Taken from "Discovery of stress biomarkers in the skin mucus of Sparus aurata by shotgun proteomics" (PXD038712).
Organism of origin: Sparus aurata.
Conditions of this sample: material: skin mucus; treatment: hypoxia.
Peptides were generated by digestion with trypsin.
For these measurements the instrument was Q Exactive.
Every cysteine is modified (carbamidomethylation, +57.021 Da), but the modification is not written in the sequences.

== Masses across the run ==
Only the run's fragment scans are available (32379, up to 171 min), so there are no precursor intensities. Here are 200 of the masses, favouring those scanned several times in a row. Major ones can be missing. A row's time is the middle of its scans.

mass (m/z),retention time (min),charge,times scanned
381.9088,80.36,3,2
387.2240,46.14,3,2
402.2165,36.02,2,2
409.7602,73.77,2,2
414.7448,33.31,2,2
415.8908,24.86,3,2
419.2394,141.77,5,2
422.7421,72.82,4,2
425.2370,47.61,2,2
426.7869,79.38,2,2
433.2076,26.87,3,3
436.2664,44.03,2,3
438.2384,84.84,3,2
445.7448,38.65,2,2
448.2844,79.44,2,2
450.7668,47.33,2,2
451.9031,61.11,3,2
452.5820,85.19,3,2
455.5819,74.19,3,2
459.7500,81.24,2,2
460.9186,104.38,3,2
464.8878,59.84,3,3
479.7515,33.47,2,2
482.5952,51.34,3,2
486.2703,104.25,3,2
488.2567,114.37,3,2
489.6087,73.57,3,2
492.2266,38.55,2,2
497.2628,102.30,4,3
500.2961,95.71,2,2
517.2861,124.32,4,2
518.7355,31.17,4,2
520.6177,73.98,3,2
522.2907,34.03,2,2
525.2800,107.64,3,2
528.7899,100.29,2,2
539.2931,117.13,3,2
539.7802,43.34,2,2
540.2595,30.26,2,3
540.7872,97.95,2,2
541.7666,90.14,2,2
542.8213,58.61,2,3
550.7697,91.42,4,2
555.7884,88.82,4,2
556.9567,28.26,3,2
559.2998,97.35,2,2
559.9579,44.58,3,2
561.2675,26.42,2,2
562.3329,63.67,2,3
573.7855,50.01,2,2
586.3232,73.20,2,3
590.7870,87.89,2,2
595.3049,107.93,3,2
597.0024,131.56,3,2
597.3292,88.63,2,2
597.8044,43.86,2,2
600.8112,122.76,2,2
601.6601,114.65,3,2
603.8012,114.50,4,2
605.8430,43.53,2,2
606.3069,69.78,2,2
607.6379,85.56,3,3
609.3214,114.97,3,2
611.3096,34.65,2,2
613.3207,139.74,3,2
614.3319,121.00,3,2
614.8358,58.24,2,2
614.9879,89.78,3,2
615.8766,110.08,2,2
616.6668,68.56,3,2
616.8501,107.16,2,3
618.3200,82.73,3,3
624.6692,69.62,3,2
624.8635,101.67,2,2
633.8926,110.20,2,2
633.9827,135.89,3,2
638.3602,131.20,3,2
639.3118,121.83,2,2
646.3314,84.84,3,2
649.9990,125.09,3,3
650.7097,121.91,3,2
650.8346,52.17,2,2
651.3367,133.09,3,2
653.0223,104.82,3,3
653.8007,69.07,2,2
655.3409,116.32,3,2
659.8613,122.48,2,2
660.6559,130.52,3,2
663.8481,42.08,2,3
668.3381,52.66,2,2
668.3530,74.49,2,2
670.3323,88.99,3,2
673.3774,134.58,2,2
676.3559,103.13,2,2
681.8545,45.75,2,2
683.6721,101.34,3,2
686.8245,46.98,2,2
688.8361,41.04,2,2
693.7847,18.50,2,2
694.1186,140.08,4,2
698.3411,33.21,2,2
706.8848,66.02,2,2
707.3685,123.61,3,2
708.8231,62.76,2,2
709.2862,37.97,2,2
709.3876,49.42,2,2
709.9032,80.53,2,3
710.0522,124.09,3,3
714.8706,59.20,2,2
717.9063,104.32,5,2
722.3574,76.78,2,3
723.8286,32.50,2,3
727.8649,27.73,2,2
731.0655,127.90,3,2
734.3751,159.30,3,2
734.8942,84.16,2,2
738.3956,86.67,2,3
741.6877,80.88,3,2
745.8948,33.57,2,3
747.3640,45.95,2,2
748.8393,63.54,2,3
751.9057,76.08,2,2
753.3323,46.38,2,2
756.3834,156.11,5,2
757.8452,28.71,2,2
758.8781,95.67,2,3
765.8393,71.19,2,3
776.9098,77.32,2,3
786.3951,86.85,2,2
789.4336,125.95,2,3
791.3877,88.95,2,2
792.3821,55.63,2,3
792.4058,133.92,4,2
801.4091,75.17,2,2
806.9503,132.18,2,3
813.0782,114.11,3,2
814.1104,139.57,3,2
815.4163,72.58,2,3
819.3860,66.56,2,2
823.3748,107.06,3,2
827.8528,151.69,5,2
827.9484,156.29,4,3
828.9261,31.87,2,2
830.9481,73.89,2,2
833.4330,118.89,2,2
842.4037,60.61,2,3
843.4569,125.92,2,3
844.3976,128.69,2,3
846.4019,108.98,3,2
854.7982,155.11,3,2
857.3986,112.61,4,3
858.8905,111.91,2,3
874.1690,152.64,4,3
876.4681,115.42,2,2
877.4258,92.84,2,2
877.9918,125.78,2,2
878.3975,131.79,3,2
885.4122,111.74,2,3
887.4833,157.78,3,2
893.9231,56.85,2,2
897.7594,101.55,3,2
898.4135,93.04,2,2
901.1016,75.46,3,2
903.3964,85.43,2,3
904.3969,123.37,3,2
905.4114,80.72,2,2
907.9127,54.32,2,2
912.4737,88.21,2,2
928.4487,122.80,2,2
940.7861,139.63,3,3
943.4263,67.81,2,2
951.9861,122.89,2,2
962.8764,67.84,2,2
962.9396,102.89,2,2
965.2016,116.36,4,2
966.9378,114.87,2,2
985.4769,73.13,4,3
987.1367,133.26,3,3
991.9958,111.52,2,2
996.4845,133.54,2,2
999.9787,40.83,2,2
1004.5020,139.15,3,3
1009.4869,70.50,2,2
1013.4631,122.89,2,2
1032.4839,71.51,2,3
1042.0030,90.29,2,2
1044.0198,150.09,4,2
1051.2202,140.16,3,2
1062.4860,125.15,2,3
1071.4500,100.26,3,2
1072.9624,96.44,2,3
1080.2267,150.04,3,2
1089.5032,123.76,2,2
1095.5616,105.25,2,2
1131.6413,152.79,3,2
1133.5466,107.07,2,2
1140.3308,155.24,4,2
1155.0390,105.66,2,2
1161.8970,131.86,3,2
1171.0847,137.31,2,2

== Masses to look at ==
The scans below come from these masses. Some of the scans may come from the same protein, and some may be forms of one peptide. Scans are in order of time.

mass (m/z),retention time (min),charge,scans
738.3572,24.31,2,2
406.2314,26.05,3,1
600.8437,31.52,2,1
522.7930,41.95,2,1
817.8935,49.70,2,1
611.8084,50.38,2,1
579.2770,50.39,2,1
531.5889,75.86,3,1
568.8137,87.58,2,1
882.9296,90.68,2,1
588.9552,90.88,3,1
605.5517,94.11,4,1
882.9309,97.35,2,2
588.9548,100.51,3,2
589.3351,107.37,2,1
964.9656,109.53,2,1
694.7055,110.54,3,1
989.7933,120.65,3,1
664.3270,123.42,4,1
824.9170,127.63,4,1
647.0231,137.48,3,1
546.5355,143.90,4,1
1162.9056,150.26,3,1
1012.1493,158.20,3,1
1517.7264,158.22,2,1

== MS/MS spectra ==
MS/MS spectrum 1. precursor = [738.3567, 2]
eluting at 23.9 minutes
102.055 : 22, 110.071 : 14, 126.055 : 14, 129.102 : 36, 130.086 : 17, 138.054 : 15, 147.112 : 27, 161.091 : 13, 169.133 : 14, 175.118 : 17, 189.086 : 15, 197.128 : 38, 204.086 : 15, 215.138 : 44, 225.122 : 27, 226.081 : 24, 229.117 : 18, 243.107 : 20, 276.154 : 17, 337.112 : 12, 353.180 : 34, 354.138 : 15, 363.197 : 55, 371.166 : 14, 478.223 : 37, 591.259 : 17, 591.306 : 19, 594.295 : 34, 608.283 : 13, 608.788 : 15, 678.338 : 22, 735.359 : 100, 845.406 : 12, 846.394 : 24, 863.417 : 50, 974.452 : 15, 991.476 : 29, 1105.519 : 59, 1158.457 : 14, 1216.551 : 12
Assigned peaks: a1 = 102.055, ST-CO internal = 161.091, y1 = 175.118, ST internal = 189.086, a2 = 215.138, b2-H2O = 225.122, ID internal = 229.117, QN internal = 243.107, b3-H2O = 353.180, y3 = 363.197, QNQ internal = 371.166, y4 = 478.223, y5 = 591.306, y11-H2O++ = 608.283, y11-H2O++ 13C = 608.788, y6 = 678.338, y7 = 735.359, y8-H2O = 845.406, y8-NH3 = 846.394, y8 = 863.417, y9-NH3 = 974.452, y9 = 991.476, y10 = 1105.519, y11-NH3 = 1216.551
First choice: ELQNQQGSIDSTR - 99%
Source protein: Spectrin repeat containing, nuclear envelope 1b (syne1b, A0A671XKE3)

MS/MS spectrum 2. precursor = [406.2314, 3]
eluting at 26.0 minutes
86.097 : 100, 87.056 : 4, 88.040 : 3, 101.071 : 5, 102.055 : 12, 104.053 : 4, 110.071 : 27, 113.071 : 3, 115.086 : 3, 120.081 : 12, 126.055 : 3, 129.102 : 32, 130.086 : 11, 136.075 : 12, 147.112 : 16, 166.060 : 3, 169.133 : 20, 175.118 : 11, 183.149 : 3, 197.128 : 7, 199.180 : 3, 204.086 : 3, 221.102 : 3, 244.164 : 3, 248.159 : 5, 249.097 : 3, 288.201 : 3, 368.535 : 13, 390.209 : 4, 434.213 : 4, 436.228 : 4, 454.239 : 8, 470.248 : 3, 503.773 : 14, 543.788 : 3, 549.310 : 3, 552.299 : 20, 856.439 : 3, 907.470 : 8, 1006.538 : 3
Assigned peaks: imm(L/I) = 86.097, imm(N) = 87.056, imm(Q) = 101.071, imm(F) = 120.081, y1-H2O = 129.102, y1-NH3 = 130.086, y1 = 147.112, PV-CO internal = 169.133, a2 = 183.149, PV internal = 197.128, y2 = 248.159, y9+++ = 368.535, y7++ = 454.239, y8++ = 503.773, y9-NH3++ = 543.788, y9++ = 552.299, y7 = 907.470, y8 = 1006.538
First choice: IPVNNRFQTK - 99%
Source protein: Dihydrolipoyl dehydrogenase (DLD, A0A671UEK6)

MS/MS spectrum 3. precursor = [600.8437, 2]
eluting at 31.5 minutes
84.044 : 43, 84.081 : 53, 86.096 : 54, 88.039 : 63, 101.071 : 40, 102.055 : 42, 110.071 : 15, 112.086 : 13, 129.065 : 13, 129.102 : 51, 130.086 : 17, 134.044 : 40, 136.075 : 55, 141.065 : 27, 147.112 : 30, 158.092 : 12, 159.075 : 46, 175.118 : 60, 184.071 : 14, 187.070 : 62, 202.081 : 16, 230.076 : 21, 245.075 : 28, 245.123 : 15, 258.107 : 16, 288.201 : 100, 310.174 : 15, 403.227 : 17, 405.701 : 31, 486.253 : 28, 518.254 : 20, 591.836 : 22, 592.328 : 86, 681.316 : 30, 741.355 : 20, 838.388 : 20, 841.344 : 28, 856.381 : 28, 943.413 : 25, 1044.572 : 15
Assigned peaks: imm(Q-NH3) = 84.044, imm(L/I) = 86.096, imm(Q) = 101.071, imm(R-NH3) = 112.086, y1-NH3 = 158.092, y1 = 175.118, y2-NH3 = 245.123, prec-H2O++ = 591.836, prec-NH3++ = 592.328, y10 = 1044.572
First choice: RGNAQIVSLSR - 60%; alternatively something else - 40%
Source protein: Metalloendopeptidase (LOC115580129, A0A671UL10), if the peptide is right

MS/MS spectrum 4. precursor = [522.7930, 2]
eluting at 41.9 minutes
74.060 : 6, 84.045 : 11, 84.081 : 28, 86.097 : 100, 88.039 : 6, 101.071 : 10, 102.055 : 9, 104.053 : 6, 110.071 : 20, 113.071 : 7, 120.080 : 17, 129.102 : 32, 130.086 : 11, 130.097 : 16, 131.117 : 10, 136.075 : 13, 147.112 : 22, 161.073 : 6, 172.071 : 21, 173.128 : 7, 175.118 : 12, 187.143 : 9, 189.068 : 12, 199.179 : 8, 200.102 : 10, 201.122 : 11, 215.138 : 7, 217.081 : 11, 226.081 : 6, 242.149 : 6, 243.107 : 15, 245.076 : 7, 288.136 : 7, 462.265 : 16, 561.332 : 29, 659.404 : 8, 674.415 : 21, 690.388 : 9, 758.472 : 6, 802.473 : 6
Assigned peaks: imm(Q-NH3) = 84.045, imm(L/I) = 86.097, imm(Q) = 101.071, b2 = 172.071, y1 = 175.118, b3-NH3 = 226.081, b3 = 243.107, y4 = 462.265, y5 = 561.332, y6 = 674.415, y7 = 802.473
First choice: GNAQIVSLSR - 99%
Source protein: Metalloendopeptidase (LOC115580129, A0A671UL10)

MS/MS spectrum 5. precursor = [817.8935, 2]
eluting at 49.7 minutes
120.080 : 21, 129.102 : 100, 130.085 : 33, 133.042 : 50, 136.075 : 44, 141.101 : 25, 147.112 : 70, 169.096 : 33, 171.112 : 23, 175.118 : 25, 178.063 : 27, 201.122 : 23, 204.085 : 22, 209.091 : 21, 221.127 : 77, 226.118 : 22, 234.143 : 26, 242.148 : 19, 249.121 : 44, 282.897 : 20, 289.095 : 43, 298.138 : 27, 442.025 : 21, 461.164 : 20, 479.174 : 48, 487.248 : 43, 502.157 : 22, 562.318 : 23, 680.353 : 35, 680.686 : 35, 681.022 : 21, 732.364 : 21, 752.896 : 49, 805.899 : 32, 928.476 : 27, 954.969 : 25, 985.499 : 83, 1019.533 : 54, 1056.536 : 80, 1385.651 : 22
Assigned peaks: y1-H2O = 129.102, y1-NH3 = 130.085, a1 = 133.042, y1 = 147.112, y2 = 234.143, b2 = 289.095, y5 = 562.318, y9 = 1019.533
First choice: CQNNVDTLQNTISK - 90%
Source protein: General transcription and DNA repair factor IIH helicase subunit XPD (ERCC2, A0A671U4G6)
Probable second peptide in the scan: TFDDVAGPDDRLNAK [z=2] - b2 = 249.121, b4 = 479.174, y8 = 928.476, y9 = 985.499, y10 = 1056.536, y13 = 1385.651

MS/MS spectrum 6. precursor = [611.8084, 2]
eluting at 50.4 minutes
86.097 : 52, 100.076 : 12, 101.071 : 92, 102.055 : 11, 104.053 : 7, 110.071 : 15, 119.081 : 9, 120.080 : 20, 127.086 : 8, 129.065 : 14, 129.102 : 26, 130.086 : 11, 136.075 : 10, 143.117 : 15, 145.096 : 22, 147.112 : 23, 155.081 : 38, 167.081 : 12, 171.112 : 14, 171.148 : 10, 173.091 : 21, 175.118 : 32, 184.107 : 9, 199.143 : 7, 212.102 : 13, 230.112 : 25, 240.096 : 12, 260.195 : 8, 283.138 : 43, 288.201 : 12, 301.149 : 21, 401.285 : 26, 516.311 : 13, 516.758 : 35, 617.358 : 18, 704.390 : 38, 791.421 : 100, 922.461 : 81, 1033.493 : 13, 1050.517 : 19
Assigned peaks: imm(L/I) = 86.097, imm(Q) = 101.071, imm(M) = 104.053, a2 = 145.096, b2-H2O = 155.081, b2 = 173.091, y1 = 175.118, TQ-H2O internal = 212.102, TQ internal = 230.112, b3-H2O = 283.138, y2 = 288.201, b3 = 301.149, y3 = 401.285, y4 = 516.311, y9-H2O++ = 516.758, y5 = 617.358, y6 = 704.390, y7 = 791.421, y8 = 922.461, y9-NH3 = 1033.493, y9 = 1050.517
First choice: ATQMSSTDILR - 99%
Source protein: Metalloendopeptidase (LOC115580129, A0A671UL10)

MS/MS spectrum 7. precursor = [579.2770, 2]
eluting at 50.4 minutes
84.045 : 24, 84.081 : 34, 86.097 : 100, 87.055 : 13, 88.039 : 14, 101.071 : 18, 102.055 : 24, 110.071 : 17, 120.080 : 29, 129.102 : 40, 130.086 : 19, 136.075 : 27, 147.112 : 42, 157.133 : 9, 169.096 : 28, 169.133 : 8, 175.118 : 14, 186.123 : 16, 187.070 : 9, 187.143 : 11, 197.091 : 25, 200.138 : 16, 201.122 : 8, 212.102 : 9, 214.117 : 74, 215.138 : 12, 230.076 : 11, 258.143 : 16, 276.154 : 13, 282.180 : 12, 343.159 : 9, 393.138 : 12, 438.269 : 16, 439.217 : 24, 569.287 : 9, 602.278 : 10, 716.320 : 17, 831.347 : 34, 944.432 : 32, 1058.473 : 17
Assigned peaks: imm(E-H2O) = 84.045, imm(K-NH3) = 84.081, imm(L/I) = 86.097, imm(N) = 87.055, imm(D) = 88.039, imm(E) = 102.055, y1-H2O = 129.102, y1-NH3 = 130.086, imm(Y) = 136.075, y1 = 147.112, a2 = 186.123, b2-NH3 = 197.091, b2 = 214.117, DN internal = 230.076, y2-H2O = 258.143, y2 = 276.154, NID internal = 343.159, DNY internal = 393.138, y3 = 439.217, y4 = 602.278, y5 = 716.320, y6 = 831.347, y7 = 944.432, y8 = 1058.473
First choice: VNIDNYYEK - 99%
Source protein: Catechol-O-methyltransferase domain containing 1 (COMTD1, A0A671WL19)

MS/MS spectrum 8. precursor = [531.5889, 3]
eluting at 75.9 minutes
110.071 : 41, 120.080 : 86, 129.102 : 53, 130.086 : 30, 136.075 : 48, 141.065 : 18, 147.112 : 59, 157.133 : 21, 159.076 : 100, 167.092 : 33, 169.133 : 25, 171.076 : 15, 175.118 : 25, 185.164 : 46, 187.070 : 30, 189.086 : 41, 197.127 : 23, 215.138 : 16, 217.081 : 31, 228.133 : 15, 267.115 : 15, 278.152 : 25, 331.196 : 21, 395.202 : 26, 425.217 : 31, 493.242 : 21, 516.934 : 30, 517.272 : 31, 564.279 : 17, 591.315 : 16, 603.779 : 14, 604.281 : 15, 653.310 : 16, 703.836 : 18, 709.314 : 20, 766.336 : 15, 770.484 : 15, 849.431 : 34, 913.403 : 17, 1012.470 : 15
Assigned peaks: imm(H) = 110.071, imm(F) = 120.080, y1-H2O = 129.102, y1-NH3 = 130.086, imm(Y) = 136.075, y1 = 147.112, a2 = 189.086, b2 = 217.081, y3 = 331.196
First choice: SEEAIYDVAFHPSK - 60%; alternatively something else - 40%
Source protein: Striatin-3 (STRN3, A0A671UCZ8), if the peptide is right

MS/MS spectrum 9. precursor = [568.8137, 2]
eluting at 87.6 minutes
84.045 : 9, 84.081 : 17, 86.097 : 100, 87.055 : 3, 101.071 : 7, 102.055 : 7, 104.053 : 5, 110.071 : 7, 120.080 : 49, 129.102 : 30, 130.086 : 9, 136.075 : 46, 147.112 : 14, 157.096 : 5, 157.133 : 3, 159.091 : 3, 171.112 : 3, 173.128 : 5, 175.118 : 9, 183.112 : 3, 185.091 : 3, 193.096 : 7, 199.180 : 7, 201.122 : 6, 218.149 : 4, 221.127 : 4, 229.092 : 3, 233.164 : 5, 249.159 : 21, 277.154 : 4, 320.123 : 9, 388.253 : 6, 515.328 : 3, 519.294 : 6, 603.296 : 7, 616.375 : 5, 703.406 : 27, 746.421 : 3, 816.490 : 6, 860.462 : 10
Assigned peaks: imm(K-NH3) = 84.081, imm(L/I) = 86.097, imm(N) = 87.055, imm(M) = 104.053, y1-H2O = 129.102, y1-NH3 = 130.086, imm(Y) = 136.075, y1 = 147.112, GL internal = 171.112, y2-NH3 = 201.122, y2 = 218.149, NN internal = 229.092, a2 = 249.159, b2 = 277.154, y4 = 388.253, y5 = 519.294, y7 = 746.421, y8 = 860.462
First choice: LYNNLMGLAK - 90%
Source protein: Rho GTPase activating protein 45 (ARHGAP45, A0A671U2R3)

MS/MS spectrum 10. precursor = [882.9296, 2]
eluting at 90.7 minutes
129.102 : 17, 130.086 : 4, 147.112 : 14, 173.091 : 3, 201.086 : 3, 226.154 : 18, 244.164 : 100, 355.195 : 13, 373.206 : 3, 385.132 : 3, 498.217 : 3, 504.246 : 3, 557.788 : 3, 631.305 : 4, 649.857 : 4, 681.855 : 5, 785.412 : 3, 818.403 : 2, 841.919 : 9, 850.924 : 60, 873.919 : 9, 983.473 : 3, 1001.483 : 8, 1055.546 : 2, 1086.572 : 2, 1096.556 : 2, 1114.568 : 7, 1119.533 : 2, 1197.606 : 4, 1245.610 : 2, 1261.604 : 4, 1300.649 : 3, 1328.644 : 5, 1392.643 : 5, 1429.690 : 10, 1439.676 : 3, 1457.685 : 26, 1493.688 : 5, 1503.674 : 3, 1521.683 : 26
Assigned peaks: y1-H2O = 129.102, y1-NH3 = 130.086, y1 = 147.112, a2 = 173.091, b2 = 201.086, y2-H2O = 226.154, y2 = 244.164, y3-H2O = 355.195, y3 = 373.206, b4-H2O = 385.132, b5-H2O = 498.217, y4 = 504.246, b10++ = 557.788, b11++ = 631.305, y11-CH4SO++ = 649.857, y11++ = 681.855, b7 = 785.412, y14++ = 818.403, prec-CH4SO++ = 850.924, prec-H2O++ = 873.919, b9-H2O = 983.473, b9 = 1001.483, a10 = 1086.572, b10-H2O = 1096.556, b10 = 1114.568, b11-CH4SO = 1197.606, b11 = 1261.604, b12-CH4SO = 1328.644, b12 = 1392.643, b13-CH4SO = 1457.685, a13 = 1493.688, b13-H2O = 1503.674, b13 = 1521.683
First choice: EASDLLRSELM(+15.99)MEPK - 99%
Source protein: EF-hand domain-containing protein (A0A671W847)

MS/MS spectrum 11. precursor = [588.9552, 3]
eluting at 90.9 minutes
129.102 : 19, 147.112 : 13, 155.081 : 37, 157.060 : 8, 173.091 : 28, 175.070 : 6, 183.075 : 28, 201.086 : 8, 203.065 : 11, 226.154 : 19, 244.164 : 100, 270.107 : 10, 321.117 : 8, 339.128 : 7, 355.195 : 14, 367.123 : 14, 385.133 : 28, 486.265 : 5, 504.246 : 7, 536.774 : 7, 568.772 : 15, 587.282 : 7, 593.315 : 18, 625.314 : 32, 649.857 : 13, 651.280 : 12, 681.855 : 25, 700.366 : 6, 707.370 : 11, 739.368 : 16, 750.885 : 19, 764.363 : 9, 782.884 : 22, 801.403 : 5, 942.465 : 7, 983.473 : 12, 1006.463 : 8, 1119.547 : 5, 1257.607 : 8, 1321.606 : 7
The same neutral mass as scan 10, at another charge and at about the same time. The peaks in common include scan 10's b2, y1, y2, y4 and y11++.
Assigned peaks: y1-H2O = 129.102, y1 = 147.112, a2 = 173.091, SD-CO internal = 175.070, b2-H2O = 183.075, b2 = 201.086, SD internal = 203.065, y2-H2O = 226.154, y2 = 244.164, b3-H2O = 270.107, y3-H2O = 355.195, b4-H2O = 385.133, LRSE internal = 486.265, y4 = 504.246, y9-CH4SO++ = 536.774, y9++ = 568.772, y5-CH4SO = 587.282, y10-CH4SO++ = 593.315, y10++ = 625.314, y11-CH4SO++ = 649.857, y5 = 651.280, y11++ = 681.855, y6-CH4SO = 700.366, y12-CH4SO++ = 707.370, y12++ = 739.368, y13-CH4SO++ = 750.885, y6 = 764.363, y13++ = 782.884, b9-H2O = 983.473
First choice: EASDLLRSELM(+15.99)MEPK - 95%
Source protein: EF-hand domain-containing protein (A0A671W847)

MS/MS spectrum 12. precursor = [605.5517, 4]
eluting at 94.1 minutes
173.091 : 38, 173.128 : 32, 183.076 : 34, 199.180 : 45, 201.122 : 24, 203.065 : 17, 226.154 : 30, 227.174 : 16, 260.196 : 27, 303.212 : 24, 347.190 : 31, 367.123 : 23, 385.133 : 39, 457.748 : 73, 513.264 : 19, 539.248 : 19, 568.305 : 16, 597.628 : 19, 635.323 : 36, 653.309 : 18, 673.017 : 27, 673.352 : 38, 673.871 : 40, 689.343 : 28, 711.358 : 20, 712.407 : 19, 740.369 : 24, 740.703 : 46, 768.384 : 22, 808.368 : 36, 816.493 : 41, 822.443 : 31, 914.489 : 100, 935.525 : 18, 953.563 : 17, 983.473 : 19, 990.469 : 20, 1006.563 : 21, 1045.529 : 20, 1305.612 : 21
Assigned peaks: a2 = 173.091, b2-H2O = 183.076, LL-CO internal = 199.180, SD internal = 203.065, PK internal = 226.154, LL internal = 227.174, y3 = 347.190, b4-H2O = 385.133, y8++ = 457.748, y9-H2O++ = 513.264, PKQVD internal = 568.305, y15+++ = 597.628, y16+++ = 635.323, y11++ = 653.309, y17+++ = 673.017, y17+++ 13C = 673.352, y6 = 689.343, y18+++ = 711.358, y19+++ = 740.369, y19+++ 13C = 740.703, b7-NH3 = 768.384, y8 = 914.489, b9-H2O = 983.473, y11 = 1305.612
First choice: EASDLLRSELMMEPKQVDAEK - 90%
Source protein: EF-hand domain-containing protein (A0A671W847)

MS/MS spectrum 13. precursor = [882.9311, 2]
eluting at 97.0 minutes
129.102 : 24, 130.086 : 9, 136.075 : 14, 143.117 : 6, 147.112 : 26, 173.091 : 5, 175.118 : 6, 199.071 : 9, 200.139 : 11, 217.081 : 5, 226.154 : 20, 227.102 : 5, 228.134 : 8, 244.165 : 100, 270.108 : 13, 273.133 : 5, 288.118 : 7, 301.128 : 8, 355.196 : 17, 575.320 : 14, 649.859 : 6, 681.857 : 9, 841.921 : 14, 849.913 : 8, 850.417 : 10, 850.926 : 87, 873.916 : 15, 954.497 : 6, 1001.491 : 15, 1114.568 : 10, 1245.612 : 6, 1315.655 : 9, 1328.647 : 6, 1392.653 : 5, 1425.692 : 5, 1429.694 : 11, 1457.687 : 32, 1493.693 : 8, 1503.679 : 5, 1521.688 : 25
Same precursor as scan 10, but 6 min later. A modification may sit on another residue here, which would move the fragments between the two sites. The peaks in common include that scan's b9, b10, b12, b13, y1, y2 and y11++.
Assigned peaks: y1-H2O = 129.102, y1-NH3 = 130.086, y1 = 147.112, a2 = 173.091, SE-H2O internal = 199.071, SE internal = 217.081, y2-H2O = 226.154, EP internal = 227.102, y2 = 244.165, b3-H2O = 270.108, b3 = 288.118, y3-H2O = 355.196, y11-CH4SO++ = 649.859, y11++ = 681.857, prec-CH4SO++ = 850.926, prec-H2O++ = 873.916, b9 = 1001.491, b10 = 1114.568, b11 = 1245.612, b12-CH4SO = 1328.647, b12 = 1392.653, b13-CH4SO = 1457.687, a13 = 1493.693, b13-H2O = 1503.679, b13 = 1521.688
First choice: EASDLLRSELMM(+15.99)EPK - 85%; alternatively EASDLLRSELM(+15.99)MEPK - 10%
Source protein: EF-hand domain-containing protein (A0A671W847)

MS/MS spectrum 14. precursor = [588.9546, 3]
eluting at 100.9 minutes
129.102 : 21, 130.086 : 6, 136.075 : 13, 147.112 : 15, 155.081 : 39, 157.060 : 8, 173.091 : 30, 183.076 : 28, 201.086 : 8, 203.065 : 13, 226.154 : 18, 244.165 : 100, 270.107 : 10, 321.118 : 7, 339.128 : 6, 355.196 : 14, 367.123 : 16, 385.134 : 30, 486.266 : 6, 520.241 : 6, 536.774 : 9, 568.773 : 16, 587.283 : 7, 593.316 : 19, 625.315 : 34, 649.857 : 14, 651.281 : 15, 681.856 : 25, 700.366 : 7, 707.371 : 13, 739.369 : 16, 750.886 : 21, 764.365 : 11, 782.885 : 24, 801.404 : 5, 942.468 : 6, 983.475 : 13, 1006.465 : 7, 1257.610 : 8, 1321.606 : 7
The same precursor as scan 11, but 10 min later. A modification may sit on another residue here, which would move the fragments between the two sites. Recurring here: scan 11's y2, y5, y6, y9++, y10++, y11++, y12++ and y13++.
Assigned peaks: y1-H2O = 129.102, y1-NH3 = 130.086, y1 = 147.112, a2 = 173.091, b2-H2O = 183.076, b2 = 201.086, SD internal = 203.065, y2-H2O = 226.154, y2 = 244.165, b3-H2O = 270.107, y3-H2O = 355.196, b4-H2O = 385.134, LRSE internal = 486.266, y4 = 520.241, y9-CH4SO++ = 536.774, y9++ = 568.773, y5-CH4SO = 587.283, y10-CH4SO++ = 593.316, y10++ = 625.315, y11-CH4SO++ = 649.857, y5 = 651.281, y11++ = 681.856, y6-CH4SO = 700.366, y12-CH4SO++ = 707.371, y12++ = 739.369, y13-CH4SO++ = 750.886, y6 = 764.365, y13++ = 782.885, b9-H2O = 983.475
First choice: EASDLLRSELMM(+15.99)EPK - 95%
Source protein: EF-hand domain-containing protein (A0A671W847)

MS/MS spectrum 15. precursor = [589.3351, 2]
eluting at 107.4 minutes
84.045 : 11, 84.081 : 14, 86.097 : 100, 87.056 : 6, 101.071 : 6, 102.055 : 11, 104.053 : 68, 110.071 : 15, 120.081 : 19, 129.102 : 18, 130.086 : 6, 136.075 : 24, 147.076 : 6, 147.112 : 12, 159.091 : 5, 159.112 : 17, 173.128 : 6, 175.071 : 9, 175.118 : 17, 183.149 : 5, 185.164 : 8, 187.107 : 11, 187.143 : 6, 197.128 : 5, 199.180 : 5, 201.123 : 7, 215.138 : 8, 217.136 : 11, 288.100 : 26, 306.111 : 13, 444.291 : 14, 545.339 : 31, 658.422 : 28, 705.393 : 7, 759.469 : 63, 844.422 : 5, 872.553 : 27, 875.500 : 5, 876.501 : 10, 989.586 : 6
Assigned peaks: imm(L/I) = 86.097, imm(M) = 104.053, a2 = 147.076, b2 = 175.071, y1 = 175.118, LT-CO internal = 187.143, LT-H2O internal = 197.128, LT internal = 215.138, b3-H2O = 288.100, b3 = 306.111, y4 = 444.291, y5 = 545.339, y6 = 658.422, y7 = 759.469, y8 = 872.553
First choice: SSMLTITGVLR - 99%
Source protein: Carcinoembryonic antigen-related cell adhesion molecule 20-like (LOC115577700, A0A671TXM6)

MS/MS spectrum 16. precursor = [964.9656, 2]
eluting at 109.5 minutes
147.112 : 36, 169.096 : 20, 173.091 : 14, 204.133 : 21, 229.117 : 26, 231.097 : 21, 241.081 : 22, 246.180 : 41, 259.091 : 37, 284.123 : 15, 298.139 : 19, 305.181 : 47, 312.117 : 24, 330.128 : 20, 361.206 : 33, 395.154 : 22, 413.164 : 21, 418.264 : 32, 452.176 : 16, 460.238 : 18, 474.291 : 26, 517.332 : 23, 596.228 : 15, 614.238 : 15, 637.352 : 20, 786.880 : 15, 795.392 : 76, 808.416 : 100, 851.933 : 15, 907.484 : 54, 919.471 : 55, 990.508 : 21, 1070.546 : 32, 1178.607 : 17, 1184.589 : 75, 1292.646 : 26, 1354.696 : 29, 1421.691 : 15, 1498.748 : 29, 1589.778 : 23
Assigned peaks: y1 = 147.112, AT internal = 173.091, LD internal = 229.117, a2 = 231.097, b2-H2O = 241.081, y2 = 246.180, b2 = 259.091, b3-H2O = 312.117, b3 = 330.128, y3 = 361.206, b4-H2O = 413.164, y4 = 474.291, b7-H2O = 614.238, y5 = 637.352, y7 = 808.416, y8 = 907.484, y9 = 1070.546, y10 = 1184.589, y12 = 1354.696, y14 = 1498.748
First choice: EEATGSGINYVGNYLDVK - 99%
Source protein: DELTA-sagatoxin-Srs1a-like (apnl, A0A671XUX8)

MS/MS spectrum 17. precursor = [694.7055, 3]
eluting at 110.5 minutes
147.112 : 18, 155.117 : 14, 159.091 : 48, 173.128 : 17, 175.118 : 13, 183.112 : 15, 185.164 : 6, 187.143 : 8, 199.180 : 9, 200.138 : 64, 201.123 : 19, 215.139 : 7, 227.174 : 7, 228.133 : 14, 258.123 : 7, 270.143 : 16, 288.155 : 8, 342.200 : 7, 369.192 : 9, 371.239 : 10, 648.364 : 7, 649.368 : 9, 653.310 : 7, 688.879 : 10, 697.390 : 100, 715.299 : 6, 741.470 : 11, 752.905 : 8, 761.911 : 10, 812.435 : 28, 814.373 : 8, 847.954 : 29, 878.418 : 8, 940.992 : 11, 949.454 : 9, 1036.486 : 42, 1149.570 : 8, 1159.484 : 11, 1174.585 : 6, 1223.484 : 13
Assigned peaks: imm(W) = 159.091, a2 = 173.128, y1 = 175.118, b2-H2O = 183.112, TL-CO internal = 187.143, b2 = 201.123, TL internal = 215.139, y4-NH3++ = 228.133, WA internal = 258.123, b3-H2O = 369.192, y6++ = 371.239, PPTLED internal = 653.310, y12-NH3++ = 688.879, y12++ = 697.390, y6 = 741.470, y13-H2O++ = 752.905, y13++ = 761.911, y14++ = 812.435, y15++ = 847.954, y16++ = 940.992
First choice: VTWATEPPTLEDLRPVTR with an M+1 precursor - 90%
Source protein: Ig-like domain-containing protein (A0A671WTK8)

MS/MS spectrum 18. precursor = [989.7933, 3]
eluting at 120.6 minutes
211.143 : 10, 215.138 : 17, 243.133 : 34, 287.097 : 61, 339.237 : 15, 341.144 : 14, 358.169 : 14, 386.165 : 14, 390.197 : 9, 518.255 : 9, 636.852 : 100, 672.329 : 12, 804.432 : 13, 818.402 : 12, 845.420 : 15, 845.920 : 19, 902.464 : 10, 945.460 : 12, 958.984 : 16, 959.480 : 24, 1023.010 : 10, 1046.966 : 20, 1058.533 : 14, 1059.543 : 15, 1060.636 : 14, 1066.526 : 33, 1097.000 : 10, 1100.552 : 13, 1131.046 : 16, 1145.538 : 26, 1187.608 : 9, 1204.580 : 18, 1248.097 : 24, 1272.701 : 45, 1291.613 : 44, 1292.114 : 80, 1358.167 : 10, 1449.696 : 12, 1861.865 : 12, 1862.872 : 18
Assigned peaks: b3 = 287.097, a4 = 358.169, b4 = 386.165, y11++ = 636.852, y15++ = 845.420, y15++ 13C = 845.920, y17++ = 958.984, y18++ = 1023.010, y19++ = 1066.526, y20++ = 1131.046, y21++ = 1204.580, y22++ = 1248.097, y11 = 1272.701, y23++ = 1291.613, y23++ 13C = 1292.114
First choice: DGNVSSFESQNINGMDPDVVVSTRPFR - 90%
Source protein: Rho GTPase activating protein 45 (ARHGAP45, A0A671U2R3)
Probable second peptide in the scan: IEYASAFSQTAAGGQGDVPLKPEEFTIGESTVTHTEGK [z=4] - b2 = 243.133, y6 = 672.329, y9 = 959.480, y11 = 1145.538, y17 = 1861.865

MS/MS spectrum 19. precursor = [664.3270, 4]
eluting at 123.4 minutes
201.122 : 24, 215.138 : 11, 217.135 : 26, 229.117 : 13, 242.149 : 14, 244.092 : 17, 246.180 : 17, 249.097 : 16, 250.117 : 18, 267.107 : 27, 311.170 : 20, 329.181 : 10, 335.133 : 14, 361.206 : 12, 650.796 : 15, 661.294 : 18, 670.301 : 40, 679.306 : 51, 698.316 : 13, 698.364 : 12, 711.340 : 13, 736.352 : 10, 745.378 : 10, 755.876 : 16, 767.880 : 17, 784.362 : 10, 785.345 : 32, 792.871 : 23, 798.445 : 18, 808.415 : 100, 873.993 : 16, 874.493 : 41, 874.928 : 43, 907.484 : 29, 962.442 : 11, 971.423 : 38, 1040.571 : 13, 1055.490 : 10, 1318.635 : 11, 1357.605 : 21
Against scan 16, this peptide measures about 725.36 Da heavier. Recurring here: scan 16's y2, y3, y7 and y8. Shifted by that mass: scan 16's b3 to 1055.490 (b9 here).
Assigned peaks: LD-CO internal = 201.122, LD internal = 229.117, y2 = 246.180, b2-H2O = 249.097, b2 = 267.107, GNY internal = 335.133, y3 = 361.206, b12++ = 650.796, b13-H2O++ = 670.301, b13++ = 679.306, b15-NH3++ = 784.362, b15++ = 792.871, y7 = 808.415, y8 = 907.484, b9 = 1055.490, b13 = 1357.605
First choice: EHGFVREEATGSGINYVGNYLDVK - 90%
Source protein: DELTA-sagatoxin-Srs1a-like (apnl, A0A671XUX8)

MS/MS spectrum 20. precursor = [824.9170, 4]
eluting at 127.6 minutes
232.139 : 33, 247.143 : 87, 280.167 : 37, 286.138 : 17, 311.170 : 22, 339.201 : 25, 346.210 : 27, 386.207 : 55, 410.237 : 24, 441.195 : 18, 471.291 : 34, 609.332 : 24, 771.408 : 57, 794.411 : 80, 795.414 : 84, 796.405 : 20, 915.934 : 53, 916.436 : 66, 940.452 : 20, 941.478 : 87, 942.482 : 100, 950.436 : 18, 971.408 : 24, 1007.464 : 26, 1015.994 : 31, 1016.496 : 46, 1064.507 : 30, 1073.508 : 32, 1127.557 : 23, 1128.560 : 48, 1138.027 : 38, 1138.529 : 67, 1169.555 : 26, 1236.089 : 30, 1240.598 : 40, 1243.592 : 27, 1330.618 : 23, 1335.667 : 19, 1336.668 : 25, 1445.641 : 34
Assigned peaks: y4++ = 280.167, GID internal = 286.138, b4-H2O = 311.170, y6++ = 386.207, b5-H2O = 410.237, DPVE internal = 441.195, y6 = 771.408, y16++ = 915.934, y16++ 13C = 916.436, y18++ = 1015.994, y18++ 13C = 1016.496, y19-H2O++ = 1064.507, y19++ = 1073.508, y20++ = 1138.027, y20++ 13C = 1138.529, y22++ = 1236.089, b14-H2O = 1335.667, b14-H2O 13C = 1336.668
First choice: LGASVLGIDPVEDSIGTAQLHSSYDPDLRDR - 60%; alternatively something else - 40%
Source protein: Ubiquinone biosynthesis O-methyltransferase, mitochondrial (COQ3, A0A671VZA6), if the peptide is right

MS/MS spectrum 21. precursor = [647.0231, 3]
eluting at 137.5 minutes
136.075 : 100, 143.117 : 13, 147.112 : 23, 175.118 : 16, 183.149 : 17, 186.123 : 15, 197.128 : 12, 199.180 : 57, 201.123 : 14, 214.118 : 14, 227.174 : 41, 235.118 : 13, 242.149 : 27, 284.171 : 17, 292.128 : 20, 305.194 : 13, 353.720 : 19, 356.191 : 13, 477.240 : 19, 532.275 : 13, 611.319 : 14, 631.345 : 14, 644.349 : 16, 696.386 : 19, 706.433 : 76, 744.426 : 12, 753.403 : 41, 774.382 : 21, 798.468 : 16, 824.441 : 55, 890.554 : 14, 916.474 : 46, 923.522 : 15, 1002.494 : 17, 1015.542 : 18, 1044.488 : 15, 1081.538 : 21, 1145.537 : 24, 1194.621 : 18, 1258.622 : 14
Assigned peaks: imm(Y) = 136.075, y1 = 147.112, b2 = 197.128, SI internal = 201.123, AIG internal = 242.149, y2 = 284.171, PSIYA internal = 532.275, b6 = 631.345, y6 = 696.386, b7 = 744.426, y7 = 753.403, y8 = 824.441, b9 = 916.474, b10 = 1015.542, y12 = 1194.621
First choice: VPSIYAIGDVVAGPMLAHK with an M+1 precursor - 90%
Source protein: Dihydrolipoyl dehydrogenase (DLD, A0A671UEK6)

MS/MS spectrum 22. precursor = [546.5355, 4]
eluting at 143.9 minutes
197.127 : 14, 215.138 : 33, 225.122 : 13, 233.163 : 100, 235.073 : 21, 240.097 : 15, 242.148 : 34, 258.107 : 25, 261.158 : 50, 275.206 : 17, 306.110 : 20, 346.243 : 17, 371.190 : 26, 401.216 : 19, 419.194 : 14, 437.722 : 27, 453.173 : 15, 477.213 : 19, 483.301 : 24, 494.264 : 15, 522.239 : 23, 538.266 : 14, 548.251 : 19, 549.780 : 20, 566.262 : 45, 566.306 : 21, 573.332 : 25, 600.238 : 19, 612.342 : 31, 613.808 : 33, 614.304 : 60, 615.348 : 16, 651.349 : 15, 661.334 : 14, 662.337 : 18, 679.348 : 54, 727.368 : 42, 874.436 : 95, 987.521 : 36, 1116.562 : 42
Assigned peaks: a2 = 233.163, SM(+15.99) internal = 235.073, QE-H2O internal = 240.097, LQ internal = 242.148, QE internal = 258.107, b2 = 261.158, y2 = 275.206, ASM(+15.99) internal = 306.110, y3 = 346.243, LQE internal = 371.190, b4-H2O = 401.216, ASM(+15.99)I internal = 419.194, y7++ = 437.722, DEHA internal = 453.173, y4 = 483.301, y8++ = 494.264, a5 = 538.266, b5-H2O = 548.251, y9-H2O++ = 549.780, b5 = 566.262, y5 = 612.342, y10-H2O++ = 613.808, y10-NH3++ = 614.304, b6-CH4SO = 615.348, a6 = 651.349, b6-H2O = 661.334, b6 = 679.348, y6 = 727.368, y7 = 874.436, y8 = 987.521, y9 = 1116.562
First choice: LFASM(+15.99)IFLQEIFDEHAKK - 99%
Source protein: EF-hand domain-containing protein (A0A671W847)

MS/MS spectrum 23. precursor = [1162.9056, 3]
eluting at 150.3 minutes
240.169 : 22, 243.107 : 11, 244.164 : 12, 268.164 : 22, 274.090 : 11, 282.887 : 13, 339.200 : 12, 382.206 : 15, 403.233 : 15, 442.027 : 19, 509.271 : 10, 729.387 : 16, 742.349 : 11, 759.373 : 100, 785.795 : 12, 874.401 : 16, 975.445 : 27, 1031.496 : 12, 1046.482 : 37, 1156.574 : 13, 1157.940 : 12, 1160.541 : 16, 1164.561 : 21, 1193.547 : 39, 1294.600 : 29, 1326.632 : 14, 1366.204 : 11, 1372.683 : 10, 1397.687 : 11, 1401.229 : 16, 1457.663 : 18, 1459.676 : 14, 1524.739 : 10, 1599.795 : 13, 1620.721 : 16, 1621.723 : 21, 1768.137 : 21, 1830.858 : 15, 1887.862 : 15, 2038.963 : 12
Assigned peaks: PGI internal = 268.164, PGIA internal = 339.200, b4 = 382.206, b7 = 729.387, y6-NH3 = 742.349, y6 = 759.373, y7 = 874.401, y8 = 975.445, y9 = 1046.482, y10 = 1193.547, y11 = 1294.600, y12 = 1457.663, b15 = 1599.795, y13 = 1620.721, y13 13C = 1621.723, y15 = 1830.858, y16 = 1887.862
First choice: LNPGIAYVQGMNEIVGPIYYTFATDPNSQWK - 90%
Source protein: TBC1 domain family member 13 (TBC1D13, A0A671YGB6)

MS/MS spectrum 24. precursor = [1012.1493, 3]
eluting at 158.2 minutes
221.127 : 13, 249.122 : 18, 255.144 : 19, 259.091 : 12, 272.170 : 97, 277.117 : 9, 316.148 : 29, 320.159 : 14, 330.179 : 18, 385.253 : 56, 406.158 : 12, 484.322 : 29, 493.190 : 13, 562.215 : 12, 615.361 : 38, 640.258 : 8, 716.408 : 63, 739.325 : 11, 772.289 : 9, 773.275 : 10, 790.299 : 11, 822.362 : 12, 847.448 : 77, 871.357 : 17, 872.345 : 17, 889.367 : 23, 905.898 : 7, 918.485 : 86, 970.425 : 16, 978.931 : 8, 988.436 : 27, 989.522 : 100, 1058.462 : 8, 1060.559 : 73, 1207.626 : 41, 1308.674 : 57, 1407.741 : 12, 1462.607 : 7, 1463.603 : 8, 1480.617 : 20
Assigned peaks: TF-CO internal = 221.127, TF internal = 249.122, y2-NH3 = 255.144, EE internal = 259.091, y2 = 272.170, FE internal = 277.117, b3 = 316.148, TFA internal = 320.159, y3 = 385.253, FEE internal = 406.158, y4 = 484.322, SFEE internal = 493.190, b5 = 562.215, y5 = 615.361, y6 = 716.408, b8-H2O = 772.289, b8-NH3 = 773.275, b8 = 790.299, y7 = 847.448, b9-H2O = 871.357, b9-NH3 = 872.345, b9 = 889.367, y8 = 918.485, b10-H2O = 970.425, b10 = 988.436, y9 = 989.522, y10 = 1060.559, y11 = 1207.626, y12 = 1308.674, y13 = 1407.741, b14-H2O = 1462.607, b14-NH3 = 1463.603, b14 = 1480.617
First choice: SLDMDGNGVVSFEEFVTFAAAMTMVLPR - 99%
Source protein: EF-hand domain-containing protein (A0A671W847)

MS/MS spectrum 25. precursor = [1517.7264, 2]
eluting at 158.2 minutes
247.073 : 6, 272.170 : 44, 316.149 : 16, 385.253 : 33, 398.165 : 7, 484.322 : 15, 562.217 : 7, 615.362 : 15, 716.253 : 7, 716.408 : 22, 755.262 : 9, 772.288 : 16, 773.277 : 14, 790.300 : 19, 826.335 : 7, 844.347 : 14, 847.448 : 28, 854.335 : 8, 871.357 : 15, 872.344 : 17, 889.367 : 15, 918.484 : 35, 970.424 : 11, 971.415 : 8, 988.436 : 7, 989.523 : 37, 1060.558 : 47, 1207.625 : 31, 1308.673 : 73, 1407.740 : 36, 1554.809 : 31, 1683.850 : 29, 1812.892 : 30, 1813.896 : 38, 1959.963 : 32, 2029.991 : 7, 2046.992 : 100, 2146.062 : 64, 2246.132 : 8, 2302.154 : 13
The same neutral mass as scan 24, at another charge and at about the same time. Shared peaks include that scan's y6, y7, y8, y9, y10, y11, y12 and y13.
Assigned peaks: DM internal = 247.073, y2 = 272.170, b3 = 316.149, y3 = 385.253, y4 = 484.322, b5 = 562.217, y5 = 615.362, b7-NH3 = 716.253, y6 = 716.408, b8-H2O = 772.288, b8-NH3 = 773.277, b8 = 790.300, y7 = 847.448, b9-H2O = 871.357, b9-NH3 = 872.344, b9 = 889.367, y8 = 918.484, b10-H2O = 970.424, b10-NH3 = 971.415, b10 = 988.436, y9 = 989.523, y10 = 1060.558, y11 = 1207.625, y12 = 1308.673, y13 = 1407.740, y14 = 1554.809, y15 = 1683.850, y16 = 1812.892, y16 13C = 1813.896, y17 = 1959.963, y18 = 2046.992, y19 = 2146.062, y21 = 2302.154
First choice: SLDMDGNGVVSFEEFVTFAAAMTMVLPR - 99%
Source protein: EF-hand domain-containing protein (A0A671W847)

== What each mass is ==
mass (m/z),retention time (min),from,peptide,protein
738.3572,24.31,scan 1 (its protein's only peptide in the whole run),ELQNQQGSIDSTR,syne1b (rests on one peptide)
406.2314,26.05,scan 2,IPVNNRFQTK,DLD
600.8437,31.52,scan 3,RGNAQIVSLSR (uncertain),"Metalloendopeptidase (A0A671UL10), if the peptide is right"
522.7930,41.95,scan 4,GNAQIVSLSR,Metalloendopeptidase (A0A671UL10)
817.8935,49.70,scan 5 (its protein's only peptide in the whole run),CQNNVDTLQNTISK,ERCC2 (rests on one peptide)
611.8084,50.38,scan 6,ATQMSSTDILR,Metalloendopeptidase (A0A671UL10)
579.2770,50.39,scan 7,VNIDNYYEK,COMTD1
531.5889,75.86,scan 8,SEEAIYDVAFHPSK (uncertain),"STRN3, if the peptide is right"
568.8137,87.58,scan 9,LYNNLMGLAK,ARHGAP45
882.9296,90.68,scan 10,EASDLLRSELM(+15.99)MEPK,EF-hand domain-containing protein (A0A671W847)
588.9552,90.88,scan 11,EASDLLRSELM(+15.99)MEPK,EF-hand domain-containing protein (A0A671W847)
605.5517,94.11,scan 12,EASDLLRSELMMEPKQVDAEK,EF-hand domain-containing protein (A0A671W847)
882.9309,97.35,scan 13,EASDLLRSELMM(+15.99)EPK (site uncertain),EF-hand domain-containing protein (A0A671W847)
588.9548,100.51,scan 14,EASDLLRSELMM(+15.99)EPK,EF-hand domain-containing protein (A0A671W847)
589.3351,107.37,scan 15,SSMLTITGVLR,Carcinoembryonic antigen-related cell adhesion molecule 20-like (A0A671TXM6)
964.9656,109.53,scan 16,EEATGSGINYVGNYLDVK,apnl
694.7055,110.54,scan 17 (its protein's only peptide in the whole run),VTWATEPPTLEDLRPVTR with an M+1 precursor,Ig-like domain-containing protein (A0A671WTK8) (rests on one peptide)
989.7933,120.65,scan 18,DGNVSSFESQNINGMDPDVVVSTRPFR,ARHGAP45
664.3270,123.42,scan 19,EHGFVREEATGSGINYVGNYLDVK,apnl
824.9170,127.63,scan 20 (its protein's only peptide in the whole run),LGASVLGIDPVEDSIGTAQLHSSYDPDLRDR (uncertain),"COQ3, if the peptide is right (rests on one peptide)"
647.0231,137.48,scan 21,VPSIYAIGDVVAGPMLAHK with an M+1 precursor,DLD
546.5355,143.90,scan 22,LFASM(+15.99)IFLQEIFDEHAKK,EF-hand domain-containing protein (A0A671W847)
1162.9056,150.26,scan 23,LNPGIAYVQGMNEIVGPIYYTFATDPNSQWK,TBC1D13
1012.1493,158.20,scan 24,SLDMDGNGVVSFEEFVTFAAAMTMVLPR,EF-hand domain-containing protein (A0A671W847)
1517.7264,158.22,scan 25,SLDMDGNGVVSFEEFVTFAAAMTMVLPR,EF-hand domain-containing protein (A0A671W847)

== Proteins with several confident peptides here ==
- Scans 2 and 21: 2 peptides of Dihydrolipoyl dehydrogenase (DLD, A0A671UEK6). These scans cover residues 336-364 of its 508 residues.
- Scans 4 and 6: 2 peptides of Metalloendopeptidase (LOC115580129, A0A671UL10). These scans cover residues 153-162 and 255-265 of its 319 residues. Scan 3 may belong here too.
- Scans 9 and 18: 2 peptides of Rho GTPase activating protein 45 (ARHGAP45, A0A671U2R3). These scans cover residues 752-778 and 935-944 of its 1278 residues.
- Scans 10, 11, 12, 13, 14, 22, 24 and 25: 4 peptides of EF-hand domain-containing protein (A0A671W847). These scans cover residues 4-21, 32-52 and 56-83 of its 88 residues.
- Scans 16 and 19: 2 peptides of DELTA-sagatoxin-Srs1a-like (apnl, A0A671XUX8). These scans cover residues 135-158 of its 186 residues.